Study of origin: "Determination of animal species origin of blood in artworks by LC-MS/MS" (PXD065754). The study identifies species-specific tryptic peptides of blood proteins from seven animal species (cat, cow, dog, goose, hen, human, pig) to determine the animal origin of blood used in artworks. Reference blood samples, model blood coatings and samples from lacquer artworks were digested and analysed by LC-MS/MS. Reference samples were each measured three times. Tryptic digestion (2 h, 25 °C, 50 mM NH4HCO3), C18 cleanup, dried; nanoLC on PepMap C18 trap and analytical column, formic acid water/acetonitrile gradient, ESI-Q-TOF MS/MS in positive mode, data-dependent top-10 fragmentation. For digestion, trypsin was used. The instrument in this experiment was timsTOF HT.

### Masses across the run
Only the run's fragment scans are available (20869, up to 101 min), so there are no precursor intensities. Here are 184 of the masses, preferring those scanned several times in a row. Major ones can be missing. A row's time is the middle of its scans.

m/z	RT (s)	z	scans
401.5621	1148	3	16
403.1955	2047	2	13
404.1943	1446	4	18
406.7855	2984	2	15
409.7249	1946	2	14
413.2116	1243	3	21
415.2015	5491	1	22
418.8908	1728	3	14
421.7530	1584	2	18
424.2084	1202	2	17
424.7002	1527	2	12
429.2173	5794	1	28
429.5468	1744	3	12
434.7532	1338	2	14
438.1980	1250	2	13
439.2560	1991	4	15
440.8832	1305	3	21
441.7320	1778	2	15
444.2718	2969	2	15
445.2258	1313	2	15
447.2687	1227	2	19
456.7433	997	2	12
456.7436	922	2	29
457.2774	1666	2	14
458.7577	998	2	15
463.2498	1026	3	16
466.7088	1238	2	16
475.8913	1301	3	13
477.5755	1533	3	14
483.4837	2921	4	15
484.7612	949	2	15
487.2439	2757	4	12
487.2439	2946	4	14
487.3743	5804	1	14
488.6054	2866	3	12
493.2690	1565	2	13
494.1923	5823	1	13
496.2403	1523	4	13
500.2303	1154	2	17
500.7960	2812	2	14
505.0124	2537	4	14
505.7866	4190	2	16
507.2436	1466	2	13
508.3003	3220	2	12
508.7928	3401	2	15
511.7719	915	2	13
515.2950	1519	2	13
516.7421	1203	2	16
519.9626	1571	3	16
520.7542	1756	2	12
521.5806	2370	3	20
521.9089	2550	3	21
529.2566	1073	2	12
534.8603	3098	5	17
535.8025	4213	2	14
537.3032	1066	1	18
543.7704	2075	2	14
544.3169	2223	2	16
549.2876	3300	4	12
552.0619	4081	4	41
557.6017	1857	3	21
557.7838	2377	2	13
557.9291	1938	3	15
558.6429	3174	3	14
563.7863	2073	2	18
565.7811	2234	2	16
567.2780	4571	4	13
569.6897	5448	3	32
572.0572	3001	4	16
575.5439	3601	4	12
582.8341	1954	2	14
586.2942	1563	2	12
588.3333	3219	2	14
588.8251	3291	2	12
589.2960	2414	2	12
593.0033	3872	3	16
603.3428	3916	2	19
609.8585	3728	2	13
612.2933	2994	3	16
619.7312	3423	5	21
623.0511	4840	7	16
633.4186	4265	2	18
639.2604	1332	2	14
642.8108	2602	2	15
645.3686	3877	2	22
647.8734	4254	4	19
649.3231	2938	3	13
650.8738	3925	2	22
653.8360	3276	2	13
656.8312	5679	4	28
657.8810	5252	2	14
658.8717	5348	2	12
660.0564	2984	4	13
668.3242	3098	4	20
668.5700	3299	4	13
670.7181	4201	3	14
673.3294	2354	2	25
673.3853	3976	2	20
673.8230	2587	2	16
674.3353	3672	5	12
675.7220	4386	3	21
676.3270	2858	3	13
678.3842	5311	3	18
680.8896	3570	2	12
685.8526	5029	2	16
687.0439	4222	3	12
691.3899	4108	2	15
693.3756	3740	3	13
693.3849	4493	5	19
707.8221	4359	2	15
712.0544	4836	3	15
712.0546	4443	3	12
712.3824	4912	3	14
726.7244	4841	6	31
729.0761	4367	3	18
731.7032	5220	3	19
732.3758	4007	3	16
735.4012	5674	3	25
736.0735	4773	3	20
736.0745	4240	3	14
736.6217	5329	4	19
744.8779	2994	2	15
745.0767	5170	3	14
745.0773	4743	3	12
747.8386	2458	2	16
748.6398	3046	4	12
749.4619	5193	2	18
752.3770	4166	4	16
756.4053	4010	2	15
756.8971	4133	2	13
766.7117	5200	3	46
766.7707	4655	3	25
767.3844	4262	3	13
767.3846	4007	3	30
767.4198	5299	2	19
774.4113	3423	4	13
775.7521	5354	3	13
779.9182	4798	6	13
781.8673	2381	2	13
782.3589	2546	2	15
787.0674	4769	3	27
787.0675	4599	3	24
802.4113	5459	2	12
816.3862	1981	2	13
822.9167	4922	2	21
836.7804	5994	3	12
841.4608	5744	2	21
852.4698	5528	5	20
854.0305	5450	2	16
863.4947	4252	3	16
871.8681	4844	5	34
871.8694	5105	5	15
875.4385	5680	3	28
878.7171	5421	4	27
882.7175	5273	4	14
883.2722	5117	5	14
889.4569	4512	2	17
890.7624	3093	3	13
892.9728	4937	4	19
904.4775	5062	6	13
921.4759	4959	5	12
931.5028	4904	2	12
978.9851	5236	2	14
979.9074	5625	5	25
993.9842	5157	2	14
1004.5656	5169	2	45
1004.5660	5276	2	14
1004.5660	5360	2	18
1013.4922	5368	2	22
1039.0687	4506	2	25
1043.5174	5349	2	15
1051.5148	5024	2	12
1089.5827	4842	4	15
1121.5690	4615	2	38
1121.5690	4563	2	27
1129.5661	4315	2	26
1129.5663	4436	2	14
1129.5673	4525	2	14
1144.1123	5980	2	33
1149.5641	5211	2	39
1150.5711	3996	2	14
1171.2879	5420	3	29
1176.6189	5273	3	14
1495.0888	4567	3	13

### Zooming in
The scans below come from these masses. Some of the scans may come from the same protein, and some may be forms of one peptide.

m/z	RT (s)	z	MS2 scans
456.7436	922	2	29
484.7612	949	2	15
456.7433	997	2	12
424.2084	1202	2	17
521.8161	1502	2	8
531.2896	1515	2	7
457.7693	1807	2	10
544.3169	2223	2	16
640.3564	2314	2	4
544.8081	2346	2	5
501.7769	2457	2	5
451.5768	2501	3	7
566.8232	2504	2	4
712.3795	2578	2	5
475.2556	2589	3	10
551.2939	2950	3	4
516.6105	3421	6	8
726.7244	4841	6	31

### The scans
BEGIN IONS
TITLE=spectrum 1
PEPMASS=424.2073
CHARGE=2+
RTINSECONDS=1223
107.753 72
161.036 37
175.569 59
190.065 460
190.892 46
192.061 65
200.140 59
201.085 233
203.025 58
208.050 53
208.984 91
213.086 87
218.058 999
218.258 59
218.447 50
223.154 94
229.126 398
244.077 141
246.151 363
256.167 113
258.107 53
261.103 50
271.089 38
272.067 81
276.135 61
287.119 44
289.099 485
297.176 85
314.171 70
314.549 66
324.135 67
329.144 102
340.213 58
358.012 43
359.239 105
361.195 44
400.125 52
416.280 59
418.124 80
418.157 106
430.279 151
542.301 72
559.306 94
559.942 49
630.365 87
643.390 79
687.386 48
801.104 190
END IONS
Marked peaks: a2 190.065, b2 218.058, int(AAL) 256.167, a3 261.103, b3-H2O 271.089, b3 289.099, y3 359.239, b4-H2O 400.125, y4 430.279, y5-NH3 542.301, y6 630.365, y7 687.386
Suggested sequence: C(cam)GAEAALR (prob. 98%)

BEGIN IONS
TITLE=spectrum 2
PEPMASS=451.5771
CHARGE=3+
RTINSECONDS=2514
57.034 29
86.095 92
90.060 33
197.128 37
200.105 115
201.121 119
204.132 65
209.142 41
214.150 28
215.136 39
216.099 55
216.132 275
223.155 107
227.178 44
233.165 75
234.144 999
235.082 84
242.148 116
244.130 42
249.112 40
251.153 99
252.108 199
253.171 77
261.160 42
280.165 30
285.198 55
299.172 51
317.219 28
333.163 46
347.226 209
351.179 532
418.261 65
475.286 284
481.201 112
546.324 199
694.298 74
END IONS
Marked peaks: immonium L/I 86.095, y4-NH3 2+ 201.121, y2-H2O 216.132, y2 234.144, int(IAG) 242.148, int(NH) 252.108, b3-H2O 333.163, y3 347.226, b3 351.179, y4 418.261, y5 475.286, int(HIDD) 481.201, y6 546.324
Suggested sequence: VNHIDDIAGALSK (prob. 99%)

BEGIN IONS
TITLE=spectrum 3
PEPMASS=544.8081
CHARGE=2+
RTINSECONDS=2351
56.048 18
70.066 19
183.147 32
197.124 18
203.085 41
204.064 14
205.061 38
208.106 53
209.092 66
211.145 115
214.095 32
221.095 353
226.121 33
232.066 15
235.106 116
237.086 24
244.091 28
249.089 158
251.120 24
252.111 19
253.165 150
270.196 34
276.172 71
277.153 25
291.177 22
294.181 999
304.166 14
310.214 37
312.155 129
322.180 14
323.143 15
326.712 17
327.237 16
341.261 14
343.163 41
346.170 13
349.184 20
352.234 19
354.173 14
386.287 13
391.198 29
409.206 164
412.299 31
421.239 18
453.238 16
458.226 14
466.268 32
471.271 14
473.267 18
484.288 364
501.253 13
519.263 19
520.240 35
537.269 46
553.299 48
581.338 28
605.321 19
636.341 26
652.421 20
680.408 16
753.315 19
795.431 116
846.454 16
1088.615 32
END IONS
Marked peaks: immonium P 70.066, b2-NH3 253.165, b2 270.196, y2-H2O 276.172, y2-NH3 277.153, b5 2+ 291.177, y2 294.181, int(VDP) 312.155, a3 341.261, b3-NH3 352.234, y3-H2O 391.198, y3 409.206, b4-H2O 466.268, b4 484.288, b5 581.338, y5 605.321, b6 680.408, b7 795.431, prec 1088.615
Suggested sequence: LRVDPVN(deam)FK (prob. 95%)

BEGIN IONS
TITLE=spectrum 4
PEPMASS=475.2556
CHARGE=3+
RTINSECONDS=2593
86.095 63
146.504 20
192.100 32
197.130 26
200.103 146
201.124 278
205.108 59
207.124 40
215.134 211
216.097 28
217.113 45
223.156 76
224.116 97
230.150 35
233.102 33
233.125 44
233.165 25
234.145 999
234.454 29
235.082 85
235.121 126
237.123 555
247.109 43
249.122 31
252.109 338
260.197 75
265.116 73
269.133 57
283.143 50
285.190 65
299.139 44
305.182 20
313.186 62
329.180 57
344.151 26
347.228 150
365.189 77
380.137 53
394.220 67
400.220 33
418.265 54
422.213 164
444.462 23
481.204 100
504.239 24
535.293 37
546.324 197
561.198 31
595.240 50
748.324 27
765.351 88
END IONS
Relative to scan 2, this peptide measures about 71.04 Da heavier. Shared peaks include scan 2's y2, y3, y4 and y6. Shifted by that mass: scan 2's b3 to 422.213 (b4 here).
Marked peaks: immonium L/I 86.095, int(AGA) 200.103, y4-NH3 2+ 201.124, y2 234.145, int(IAGA) 313.186, int(GALS) 329.180, y3 347.228, int(NHI) 365.189, a4 394.220, y4 418.265, b4 422.213, int(HIDD) 481.204, b5 535.293, y6 546.324, b7-NH3 748.324, b7 765.351
Suggested sequence: AVNHIDDIAGALSK (prob. 99%)

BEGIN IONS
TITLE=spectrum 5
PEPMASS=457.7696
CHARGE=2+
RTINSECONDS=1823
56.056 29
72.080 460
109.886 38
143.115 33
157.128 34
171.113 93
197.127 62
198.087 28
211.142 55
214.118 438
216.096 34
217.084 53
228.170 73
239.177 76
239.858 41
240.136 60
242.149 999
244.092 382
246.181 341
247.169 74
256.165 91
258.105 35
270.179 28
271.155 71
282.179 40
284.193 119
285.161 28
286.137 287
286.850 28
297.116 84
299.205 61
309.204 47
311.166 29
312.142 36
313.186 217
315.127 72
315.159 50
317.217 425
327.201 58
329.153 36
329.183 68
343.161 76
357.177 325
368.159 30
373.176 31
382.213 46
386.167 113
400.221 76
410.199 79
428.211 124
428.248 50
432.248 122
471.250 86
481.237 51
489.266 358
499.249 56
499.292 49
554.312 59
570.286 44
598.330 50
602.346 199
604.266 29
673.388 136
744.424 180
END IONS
Marked peaks: immonium V 72.080, a2 143.115, b2 171.113, int(AAA) 214.118, y2-H2O 228.170, b3 242.149, int(GDA) 244.092, y2 246.181, int(AAL) 256.165, int(LGD) 286.137, b4 313.186, y3 317.217, int(AAAL) 327.201, int(GDAV) 343.161, int(ALGD) 357.177, y4 432.248, y5-H2O 471.250, y5 489.266, b7 598.330, y6 602.346, y7 673.388, y8 744.424
Suggested sequence: VAAALGDAVK (prob. 99%)

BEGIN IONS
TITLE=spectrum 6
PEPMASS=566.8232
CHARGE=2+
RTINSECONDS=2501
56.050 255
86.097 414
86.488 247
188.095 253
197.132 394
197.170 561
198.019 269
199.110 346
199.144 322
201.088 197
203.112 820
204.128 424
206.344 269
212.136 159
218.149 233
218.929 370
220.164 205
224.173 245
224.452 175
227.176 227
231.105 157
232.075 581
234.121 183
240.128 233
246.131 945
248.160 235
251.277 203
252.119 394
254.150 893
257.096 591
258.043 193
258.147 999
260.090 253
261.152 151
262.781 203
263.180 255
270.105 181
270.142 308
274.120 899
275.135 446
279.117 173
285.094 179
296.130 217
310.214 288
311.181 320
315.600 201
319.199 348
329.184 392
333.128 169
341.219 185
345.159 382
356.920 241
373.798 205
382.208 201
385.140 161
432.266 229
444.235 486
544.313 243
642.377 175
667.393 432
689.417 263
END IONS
Marked peaks: immonium L/I 86.097, y2 218.149, a2 246.131, b2 274.120, y3 319.199, b3 345.159, b4 444.235, y7 689.417
Suggested sequence: LC(cam)AVGTVLTAK (prob. 98%)

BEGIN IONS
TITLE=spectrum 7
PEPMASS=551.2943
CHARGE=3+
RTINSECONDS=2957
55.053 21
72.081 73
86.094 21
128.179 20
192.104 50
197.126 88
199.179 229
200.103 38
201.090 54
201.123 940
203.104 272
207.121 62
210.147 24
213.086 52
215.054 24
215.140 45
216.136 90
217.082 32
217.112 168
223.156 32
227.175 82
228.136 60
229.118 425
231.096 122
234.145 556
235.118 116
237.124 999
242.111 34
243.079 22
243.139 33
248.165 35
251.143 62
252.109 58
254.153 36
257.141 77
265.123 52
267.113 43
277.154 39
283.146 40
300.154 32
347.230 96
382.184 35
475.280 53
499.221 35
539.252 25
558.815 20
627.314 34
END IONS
Marked peaks: immonium V 72.081, immonium L/I 86.094, int(AGA) 200.103, a2 201.123, y2-H2O 216.136, b2 229.118, y2 234.145, int(NH) 252.109, b3 300.154, y3 347.230
Suggested sequence: VEAVNHIDDIAGALSK (prob. 35%)

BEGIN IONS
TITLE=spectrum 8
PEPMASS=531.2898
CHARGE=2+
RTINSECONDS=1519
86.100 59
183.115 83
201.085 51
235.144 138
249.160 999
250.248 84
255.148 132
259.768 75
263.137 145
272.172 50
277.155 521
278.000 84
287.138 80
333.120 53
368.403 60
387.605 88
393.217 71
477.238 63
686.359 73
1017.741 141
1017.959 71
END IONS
Marked peaks: int(YV-CO) 235.144, a2 249.160, y2-NH3 255.148, int(YV) 263.137, y2 272.172, b2 277.155, y7 2+ 393.217, y6 686.359
Suggested sequence: IYVASQQPR (prob. 90%)

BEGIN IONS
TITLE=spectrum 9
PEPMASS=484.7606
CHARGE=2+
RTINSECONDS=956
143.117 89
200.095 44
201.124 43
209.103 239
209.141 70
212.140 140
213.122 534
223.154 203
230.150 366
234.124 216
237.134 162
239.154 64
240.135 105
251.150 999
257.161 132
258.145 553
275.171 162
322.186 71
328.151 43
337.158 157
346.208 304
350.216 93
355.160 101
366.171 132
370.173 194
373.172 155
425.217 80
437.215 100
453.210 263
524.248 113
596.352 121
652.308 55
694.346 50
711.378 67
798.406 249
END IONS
Marked peaks: a1 143.117, a2 230.150, b2-H2O 240.135, y2-H2O 257.161, b2 258.145, y2 275.171, int(LHA) 322.186, y3 346.208, b3-H2O 355.160, b3 373.172, int(DLHA) 437.215, int(SDLH) 453.210, y5 596.352, b6 694.346, y6 711.378, y7 798.406
Suggested sequence: (cam)-LSDLHAQK (prob. 85%)

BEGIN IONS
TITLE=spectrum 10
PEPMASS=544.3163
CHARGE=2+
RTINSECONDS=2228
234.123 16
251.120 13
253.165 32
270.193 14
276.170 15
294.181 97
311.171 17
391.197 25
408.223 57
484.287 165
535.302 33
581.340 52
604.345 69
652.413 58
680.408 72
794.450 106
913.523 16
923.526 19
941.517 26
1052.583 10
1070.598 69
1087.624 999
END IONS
Compared with scan 3, the neutral mass is about 0.98 Da lighter. Shared peaks include that scan's b2, b4, b5, b6 and y2. Shifted by that mass: scan 3's b7 to 794.450, y3 to 408.223, y5 to 604.345.
Marked peaks: b2-NH3 253.165, b2 270.193, y2-H2O 276.170, y2 294.181, int(PVN) 311.171, y3-NH3 391.197, y3 408.223, b4 484.287, b5 581.340, y5 604.345, a6 652.413, b6 680.408, b7 794.450, a8 913.523, b8 941.517, prec 1087.624
Suggested sequence: LRVDPVNFK (prob. 99%)

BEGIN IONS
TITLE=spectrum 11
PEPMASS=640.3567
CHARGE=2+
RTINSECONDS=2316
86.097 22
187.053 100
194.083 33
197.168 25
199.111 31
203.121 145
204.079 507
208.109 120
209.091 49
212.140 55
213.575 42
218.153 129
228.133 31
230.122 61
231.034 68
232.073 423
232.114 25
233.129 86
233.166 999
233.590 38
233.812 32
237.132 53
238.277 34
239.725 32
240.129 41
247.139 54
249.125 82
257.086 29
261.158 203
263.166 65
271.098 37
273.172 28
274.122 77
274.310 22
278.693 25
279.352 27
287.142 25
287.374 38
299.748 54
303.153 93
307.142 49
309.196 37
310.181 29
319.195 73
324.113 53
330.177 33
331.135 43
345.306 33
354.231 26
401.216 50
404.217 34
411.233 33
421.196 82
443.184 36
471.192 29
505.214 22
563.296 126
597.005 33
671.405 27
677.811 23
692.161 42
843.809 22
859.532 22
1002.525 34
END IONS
Relative to scan 6, this peptide measures about 147.07 Da heavier. Shared peaks include that scan's y2 and y3. Moved by the same mass: that scan's b2 to 421.196 (b3 here).
Marked peaks: immonium L/I 86.097, y2 218.153, a2 233.166, b2 261.158, y3 319.195, b3 421.196, y7-H2O 671.405, y9 859.532, y10-NH3 1002.525
Suggested sequence: FLC(cam)AVGTVLTAK (prob. 90%)

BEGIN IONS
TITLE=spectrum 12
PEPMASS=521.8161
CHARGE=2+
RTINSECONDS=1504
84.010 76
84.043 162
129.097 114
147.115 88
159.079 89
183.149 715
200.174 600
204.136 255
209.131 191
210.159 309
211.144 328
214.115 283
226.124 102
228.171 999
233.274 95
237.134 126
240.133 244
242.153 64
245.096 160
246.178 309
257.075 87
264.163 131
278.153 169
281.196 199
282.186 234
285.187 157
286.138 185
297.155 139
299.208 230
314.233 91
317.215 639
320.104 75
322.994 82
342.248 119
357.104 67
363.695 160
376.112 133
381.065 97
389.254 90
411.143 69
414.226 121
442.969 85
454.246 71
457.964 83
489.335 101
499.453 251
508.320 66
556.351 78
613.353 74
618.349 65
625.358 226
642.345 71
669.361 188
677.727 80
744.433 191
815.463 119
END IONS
Relative to scan 5, the neutral mass is about 128.09 Da heavier. Shared peaks include scan 5's y2, y3 and y8. Shifted by that mass: that scan's b2 to 299.208 (b3 here).
Marked peaks: y1 147.115, a2 200.174, b2-H2O 210.159, b2-NH3 211.144, b2 228.171, y2 246.178, b3-H2O 281.196, b3-NH3 282.186, int(LGD) 286.138, b3 299.208, y3 317.215, y8 744.433, y9 815.463
Suggested sequence: KVAAALGDAVK (prob. 95%)

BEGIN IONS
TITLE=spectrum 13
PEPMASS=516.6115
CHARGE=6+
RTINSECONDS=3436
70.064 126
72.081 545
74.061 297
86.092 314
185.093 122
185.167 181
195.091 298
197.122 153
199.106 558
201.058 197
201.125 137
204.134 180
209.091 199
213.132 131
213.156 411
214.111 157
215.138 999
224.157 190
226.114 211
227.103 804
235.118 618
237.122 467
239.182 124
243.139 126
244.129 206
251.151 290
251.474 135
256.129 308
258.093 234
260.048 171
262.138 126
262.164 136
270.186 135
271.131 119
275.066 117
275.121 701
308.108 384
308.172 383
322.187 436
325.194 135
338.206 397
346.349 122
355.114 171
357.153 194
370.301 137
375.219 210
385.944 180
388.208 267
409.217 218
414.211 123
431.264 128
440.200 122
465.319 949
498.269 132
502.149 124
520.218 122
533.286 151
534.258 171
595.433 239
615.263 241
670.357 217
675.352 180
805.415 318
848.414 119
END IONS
Marked peaks: immonium P 70.064, immonium V 72.081, y1 2+ 74.061, y2-H2O 244.129, y2 262.138, y3 375.219, y9 2+ 498.269, y5 533.286, b5 615.263, y6 670.357, y13-H2O 2+ 675.352
Suggested sequence: FLGHC(cam)FLVVVAIHHPSALTPEVHASLDK (prob. 90%)

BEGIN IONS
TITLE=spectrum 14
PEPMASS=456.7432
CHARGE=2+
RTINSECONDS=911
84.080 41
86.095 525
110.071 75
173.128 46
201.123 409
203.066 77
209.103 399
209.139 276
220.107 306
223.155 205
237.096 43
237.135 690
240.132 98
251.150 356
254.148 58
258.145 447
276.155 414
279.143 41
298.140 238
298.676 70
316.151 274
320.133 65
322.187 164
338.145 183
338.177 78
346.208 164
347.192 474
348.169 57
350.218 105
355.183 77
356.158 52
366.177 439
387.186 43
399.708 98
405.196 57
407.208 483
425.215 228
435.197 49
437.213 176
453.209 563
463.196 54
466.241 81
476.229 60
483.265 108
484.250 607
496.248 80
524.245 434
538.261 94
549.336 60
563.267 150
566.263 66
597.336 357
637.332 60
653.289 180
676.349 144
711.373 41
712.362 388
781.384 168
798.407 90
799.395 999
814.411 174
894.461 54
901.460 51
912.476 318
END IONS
Marked peaks: immonium K-NH3 84.080, immonium L/I 86.095, immonium H 110.071, a2 173.128, b2 201.123, y2-H2O 258.145, y2 276.155, b3-H2O 298.140, b3 316.151, int(LHA) 322.187, int(HAQ(deam)) 338.145, y3 347.192, y6-NH3 2+ 348.169, int(DLH) 366.177, int(DLHA) 437.213, int(SDLH) 453.209, y4-H2O 466.241, y4 484.250, y5 597.336, b6 637.332, y6 712.362, y7-H2O 781.384, y7 799.395, prec 912.476
Suggested sequence: LSDLHAQ(deam)K (prob. 85%)

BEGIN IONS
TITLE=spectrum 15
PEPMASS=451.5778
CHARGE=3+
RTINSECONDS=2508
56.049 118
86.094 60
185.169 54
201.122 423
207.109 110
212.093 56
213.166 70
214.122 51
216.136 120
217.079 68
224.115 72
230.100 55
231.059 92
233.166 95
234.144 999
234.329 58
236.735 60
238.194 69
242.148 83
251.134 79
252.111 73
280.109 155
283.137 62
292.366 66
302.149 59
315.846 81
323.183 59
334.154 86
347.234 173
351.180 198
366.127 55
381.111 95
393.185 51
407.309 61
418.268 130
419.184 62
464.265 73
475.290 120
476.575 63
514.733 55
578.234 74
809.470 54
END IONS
Same precursor as scan 2 and at about the same time. Recurring here: scan 2's b3, y2, y3, y4 and y5.
Marked peaks: y4-NH3 2+ 201.122, b2 214.122, y2-H2O 216.136, int(NH-CO) 224.115, y2 234.144, int(NH) 252.111, a3 323.183, b3-NH3 334.154, y3 347.234, b3 351.180, y4 418.268, b4 464.265, y5 475.290
Suggested sequence: VNHIDDIAGALSK (prob. 99%)

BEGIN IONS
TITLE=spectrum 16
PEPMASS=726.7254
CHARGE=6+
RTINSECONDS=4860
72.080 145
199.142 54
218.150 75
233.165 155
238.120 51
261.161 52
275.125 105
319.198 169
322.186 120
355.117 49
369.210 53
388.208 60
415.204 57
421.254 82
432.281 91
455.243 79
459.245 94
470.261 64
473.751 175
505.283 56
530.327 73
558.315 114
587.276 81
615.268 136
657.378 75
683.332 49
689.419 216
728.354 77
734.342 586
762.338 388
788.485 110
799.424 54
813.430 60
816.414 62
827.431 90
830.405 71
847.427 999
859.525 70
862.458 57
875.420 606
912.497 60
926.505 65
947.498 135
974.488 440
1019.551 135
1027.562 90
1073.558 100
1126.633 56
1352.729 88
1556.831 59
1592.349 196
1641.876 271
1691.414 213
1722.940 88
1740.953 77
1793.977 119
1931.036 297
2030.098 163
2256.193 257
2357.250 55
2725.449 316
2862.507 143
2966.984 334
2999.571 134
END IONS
Compared with scan 13, the neutral mass is about 1260.68 Da heavier. The peaks in common include scan 13's b5. Moved by the same mass: that scan's y5 to 1793.977 (y17 here), y6 to 1931.036 (y18 here).
Marked peaks: immonium V 72.080, int(VV) 199.142, y2 218.150, a2 233.165, b2 261.161, int(HH) 275.125, y3 319.198, int(AIH) 322.186, int(GHC(cam)) 355.117, int(PSAL) 369.210, int(IHH) 388.208, int(VAIH) 421.254, y4 432.281, b4 455.243, int(AIHH) 459.245, int(PSALT) 470.261, a5 587.276, b5 615.268, y7 689.419, a6 734.342, b6 762.338, y8 788.485, a7 847.427, y9 859.525, b7 875.420, b8 974.488, y10 1019.551, b9 1073.558, y29 2+ 1556.831, y30 2+ 1592.349, y31 2+ 1641.876, y32 2+ 1691.414, y16 1722.940, y33 2+ 1740.953, y17 1793.977, y18 1931.036, y19 2030.098, y21 2256.193, y22 2357.250, y26 2725.449, y27 2862.507, y28 2999.571
Suggested sequence: FLGHC(cam)FLVVVAIHHPSALTPEVHASLDKFLC(cam)AVGTVLTAK (prob. 99%)

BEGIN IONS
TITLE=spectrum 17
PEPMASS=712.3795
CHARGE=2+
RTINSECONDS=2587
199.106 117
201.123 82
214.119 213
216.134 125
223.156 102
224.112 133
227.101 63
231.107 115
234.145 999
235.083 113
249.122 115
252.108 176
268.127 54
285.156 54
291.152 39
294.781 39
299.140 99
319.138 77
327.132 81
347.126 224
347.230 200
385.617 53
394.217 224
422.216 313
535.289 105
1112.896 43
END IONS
The same neutral mass as scan 4, at another charge and at about the same time. The peaks in common include scan 4's b4, y2 and y3.
Marked peaks: int(LS) 201.123, int(VN) 214.119, y2-H2O 216.134, y2 234.145, int(NH) 252.108, b3-NH3 268.127, b3 285.156, y3 347.230, b4 422.216
Suggested sequence: AVNHIDDIAGALSK (prob. 80%)

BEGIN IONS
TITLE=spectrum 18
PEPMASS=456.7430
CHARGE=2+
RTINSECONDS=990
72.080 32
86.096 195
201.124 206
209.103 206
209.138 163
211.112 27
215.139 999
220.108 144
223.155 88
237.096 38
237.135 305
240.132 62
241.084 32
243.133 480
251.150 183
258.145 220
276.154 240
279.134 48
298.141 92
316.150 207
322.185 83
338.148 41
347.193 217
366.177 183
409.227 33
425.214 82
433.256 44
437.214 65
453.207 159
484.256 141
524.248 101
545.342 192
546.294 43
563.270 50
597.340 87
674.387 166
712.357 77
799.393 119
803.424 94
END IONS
The same precursor as scan 14. Recurring here: scan 14's b2, b3, y2, y3, y4, y5, y6 and y7.
Marked peaks: immonium L/I 86.096, b2 201.124, y2-H2O 258.145, y2 276.154, b3-H2O 298.141, b3 316.150, int(LHA) 322.185, int(HAQ(deam)) 338.148, y3 347.193, int(DLH) 366.177, int(DLHA) 437.214, int(SDLH) 453.207, y4 484.256, y5 597.340, y6 712.357, y7 799.393
Suggested sequence: LSDLHAQ(deam)K (prob. 95%)

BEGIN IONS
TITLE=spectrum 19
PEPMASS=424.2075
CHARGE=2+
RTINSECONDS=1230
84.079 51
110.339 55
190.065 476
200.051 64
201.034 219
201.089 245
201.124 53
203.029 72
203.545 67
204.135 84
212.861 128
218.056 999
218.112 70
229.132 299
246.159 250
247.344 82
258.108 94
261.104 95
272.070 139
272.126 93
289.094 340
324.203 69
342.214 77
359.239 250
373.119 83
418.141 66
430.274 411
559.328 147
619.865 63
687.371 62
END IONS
Same precursor as scan 1 and at about the same time. Shared peaks include scan 1's b2, b3, y3, y4 and y7.
Marked peaks: a2 190.065, b2-H2O 200.051, b2 218.056, int(GAE) 258.108, a3 261.104, b3 289.094, y3-NH3 342.214, y3 359.239, b4 418.141, y4 430.274, y5 559.328, y7 687.371
Suggested sequence: C(cam)GAEAALR (prob. 98%)

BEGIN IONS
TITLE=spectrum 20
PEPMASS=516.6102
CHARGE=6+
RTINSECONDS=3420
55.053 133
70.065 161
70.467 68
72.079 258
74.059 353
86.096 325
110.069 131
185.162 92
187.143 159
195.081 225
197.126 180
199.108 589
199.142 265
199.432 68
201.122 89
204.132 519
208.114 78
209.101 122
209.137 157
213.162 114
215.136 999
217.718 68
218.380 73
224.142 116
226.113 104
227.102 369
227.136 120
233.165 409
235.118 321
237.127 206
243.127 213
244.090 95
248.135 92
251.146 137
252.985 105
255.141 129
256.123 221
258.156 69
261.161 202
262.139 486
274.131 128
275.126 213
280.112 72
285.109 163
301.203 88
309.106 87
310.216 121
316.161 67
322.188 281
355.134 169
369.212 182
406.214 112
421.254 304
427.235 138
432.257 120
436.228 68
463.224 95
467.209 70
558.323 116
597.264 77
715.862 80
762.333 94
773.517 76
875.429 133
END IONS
Against scan 16, this peptide measures about 1260.69 Da lighter. The peaks in common include that scan's b2, b6 and b7.
Marked peaks: immonium P 70.065, immonium V 72.079, y1 2+ 74.059, immonium L/I 86.096, immonium H 110.069, a2 233.165, b2 261.161, y2 262.139, int(AIH) 322.188, int(PSAL) 369.212, int(VAIH) 421.254, b5-H2O 597.264, b6 762.333, b7 875.429
Suggested sequence: FLGHC(cam)FLVVVAIHHPSALTPEVHASLDK (prob. 60%)

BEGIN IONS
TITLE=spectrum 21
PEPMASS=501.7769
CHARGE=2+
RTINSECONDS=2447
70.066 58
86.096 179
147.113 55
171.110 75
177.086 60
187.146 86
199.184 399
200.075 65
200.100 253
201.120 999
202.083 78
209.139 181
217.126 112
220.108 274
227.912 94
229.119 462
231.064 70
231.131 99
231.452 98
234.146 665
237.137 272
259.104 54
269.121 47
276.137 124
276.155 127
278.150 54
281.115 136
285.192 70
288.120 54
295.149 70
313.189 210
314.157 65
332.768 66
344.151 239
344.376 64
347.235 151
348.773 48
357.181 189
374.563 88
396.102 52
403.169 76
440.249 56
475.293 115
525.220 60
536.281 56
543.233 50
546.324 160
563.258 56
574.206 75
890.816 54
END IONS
Against scan 2, this peptide measures about 350.17 Da lighter. The peaks in common include that scan's y2, y3, y5 and y6.
Marked peaks: immonium L/I 86.096, y1 147.113, a2 201.120, b2 229.119, int(DD) 231.064, y2 234.146, int(IAGA) 313.189, b3 344.151, y3 347.235, int(DIAG) 357.181, y5 475.293, y6 546.324
Suggested sequence: IDDIAGALSK (prob. 99%)

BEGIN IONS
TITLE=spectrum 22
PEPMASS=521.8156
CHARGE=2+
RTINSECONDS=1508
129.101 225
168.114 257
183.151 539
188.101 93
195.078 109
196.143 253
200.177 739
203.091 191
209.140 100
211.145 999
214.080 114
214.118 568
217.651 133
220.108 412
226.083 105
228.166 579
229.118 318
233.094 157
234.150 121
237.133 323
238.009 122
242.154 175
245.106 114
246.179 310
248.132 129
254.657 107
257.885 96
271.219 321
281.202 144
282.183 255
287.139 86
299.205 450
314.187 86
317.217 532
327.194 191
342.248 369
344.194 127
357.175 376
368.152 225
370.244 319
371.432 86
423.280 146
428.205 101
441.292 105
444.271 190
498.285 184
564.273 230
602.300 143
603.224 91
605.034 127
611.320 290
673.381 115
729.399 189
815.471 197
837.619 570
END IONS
The same precursor as scan 12 and at about the same time. Shared peaks include that scan's b2, b3, y2, y3 and y9.
Marked peaks: y1-H2O 129.101, a2 200.177, b2-NH3 211.145, int(AAA) 214.118, b2 228.166, y2 246.179, b3-H2O 281.202, b3-NH3 282.183, b3 299.205, y3 317.217, a4 342.248, int(ALGD) 357.175, b4 370.244, y7 673.381, y9 815.471
Suggested sequence: KVAAALGDAVK (prob. 95%)

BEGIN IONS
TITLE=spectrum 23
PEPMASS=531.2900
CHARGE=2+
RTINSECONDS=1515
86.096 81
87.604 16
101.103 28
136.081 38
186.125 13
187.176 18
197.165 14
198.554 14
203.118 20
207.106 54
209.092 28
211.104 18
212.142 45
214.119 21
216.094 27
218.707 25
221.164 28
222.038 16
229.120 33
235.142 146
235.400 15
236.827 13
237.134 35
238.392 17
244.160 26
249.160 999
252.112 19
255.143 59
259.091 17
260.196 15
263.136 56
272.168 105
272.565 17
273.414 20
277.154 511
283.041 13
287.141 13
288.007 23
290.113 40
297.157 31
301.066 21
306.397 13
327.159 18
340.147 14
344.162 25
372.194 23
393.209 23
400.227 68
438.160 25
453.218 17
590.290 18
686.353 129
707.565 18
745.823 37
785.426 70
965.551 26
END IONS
Same precursor as scan 8 and at about the same time. Recurring here: that scan's b2, y2, y6 and y7 2+.
Marked peaks: immonium L/I 86.096, int(YV-CO) 235.142, a2 249.160, y2-NH3 255.143, int(YV) 263.136, y2 272.168, b2 277.154, y7 2+ 393.209, y3 400.227, y6 686.353, y7 785.426
Suggested sequence: IYVASQQPR (prob. 95%)

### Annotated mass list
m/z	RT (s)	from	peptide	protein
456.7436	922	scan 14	LSDLHAQ(deam)K	HBA2 (or a close relative)
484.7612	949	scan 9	(cam)-LSDLHAQK	HBA2 (or a close relative)
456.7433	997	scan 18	LSDLHAQ(deam)K	HBA2 (or a close relative)
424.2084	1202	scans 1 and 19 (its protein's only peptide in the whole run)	C(cam)GAEAALR	Mitochondrial tRNA-specific 2-thiouridylase 1 (A0A8C0MJX4) (rests on one peptide)
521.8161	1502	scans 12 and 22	KVAAALGDAVK	a variant or close relative of HBA
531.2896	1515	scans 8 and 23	IYVASQQPR	VTN
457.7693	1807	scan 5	VAAALGDAVK	a variant or close relative of HBA
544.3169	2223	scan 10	LRVDPVNFK	HBA (or a close relative)
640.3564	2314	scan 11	FLC(cam)AVGTVLTAK	HBA2 (or a close relative)
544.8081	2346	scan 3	LRVDPVN(deam)FK	HBA (or a close relative)
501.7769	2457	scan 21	IDDIAGALSK	HBA2 (or a close relative)
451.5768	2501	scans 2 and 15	VNHIDDIAGALSK	HBA2 (or a close relative)
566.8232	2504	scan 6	LC(cam)AVGTVLTAK	HBA2 (or a close relative)
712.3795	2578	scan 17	AVNHIDDIAGALSK (uncertain)	HBA2 (or a close relative), if the peptide is right
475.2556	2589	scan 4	AVNHIDDIAGALSK	HBA2 (or a close relative)
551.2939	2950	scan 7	VEAVNHIDDIAGALSK (only a guess)	HBA2 (or a close relative), if the peptide is right
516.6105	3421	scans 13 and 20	FLGHC(cam)FLVVVAIHHPSALTPEVHASLDK	HBA2 (or a close relative)
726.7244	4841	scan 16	FLGHC(cam)FLVVVAIHHPSALTPEVHASLDKFLC(cam)AVGTVLTAK	HBA2 (or a close relative)

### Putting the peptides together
- Scans 2, 4, 6, 9, 11, 13, 14, 15, 16, 18 and 21: 8 peptides of Hemoglobin subunit alpha-A (HBA2, C7EJZ1). These scans cover residues 70-91 and 101-140 of its 142 residues. Scans 7, 17 and 20 may belong here too.
- Scans 3, 5, 10, 12 and 22: 3 peptides of Hemoglobin subunit alpha (HBA, P07405, Felis catus) or of its close relatives.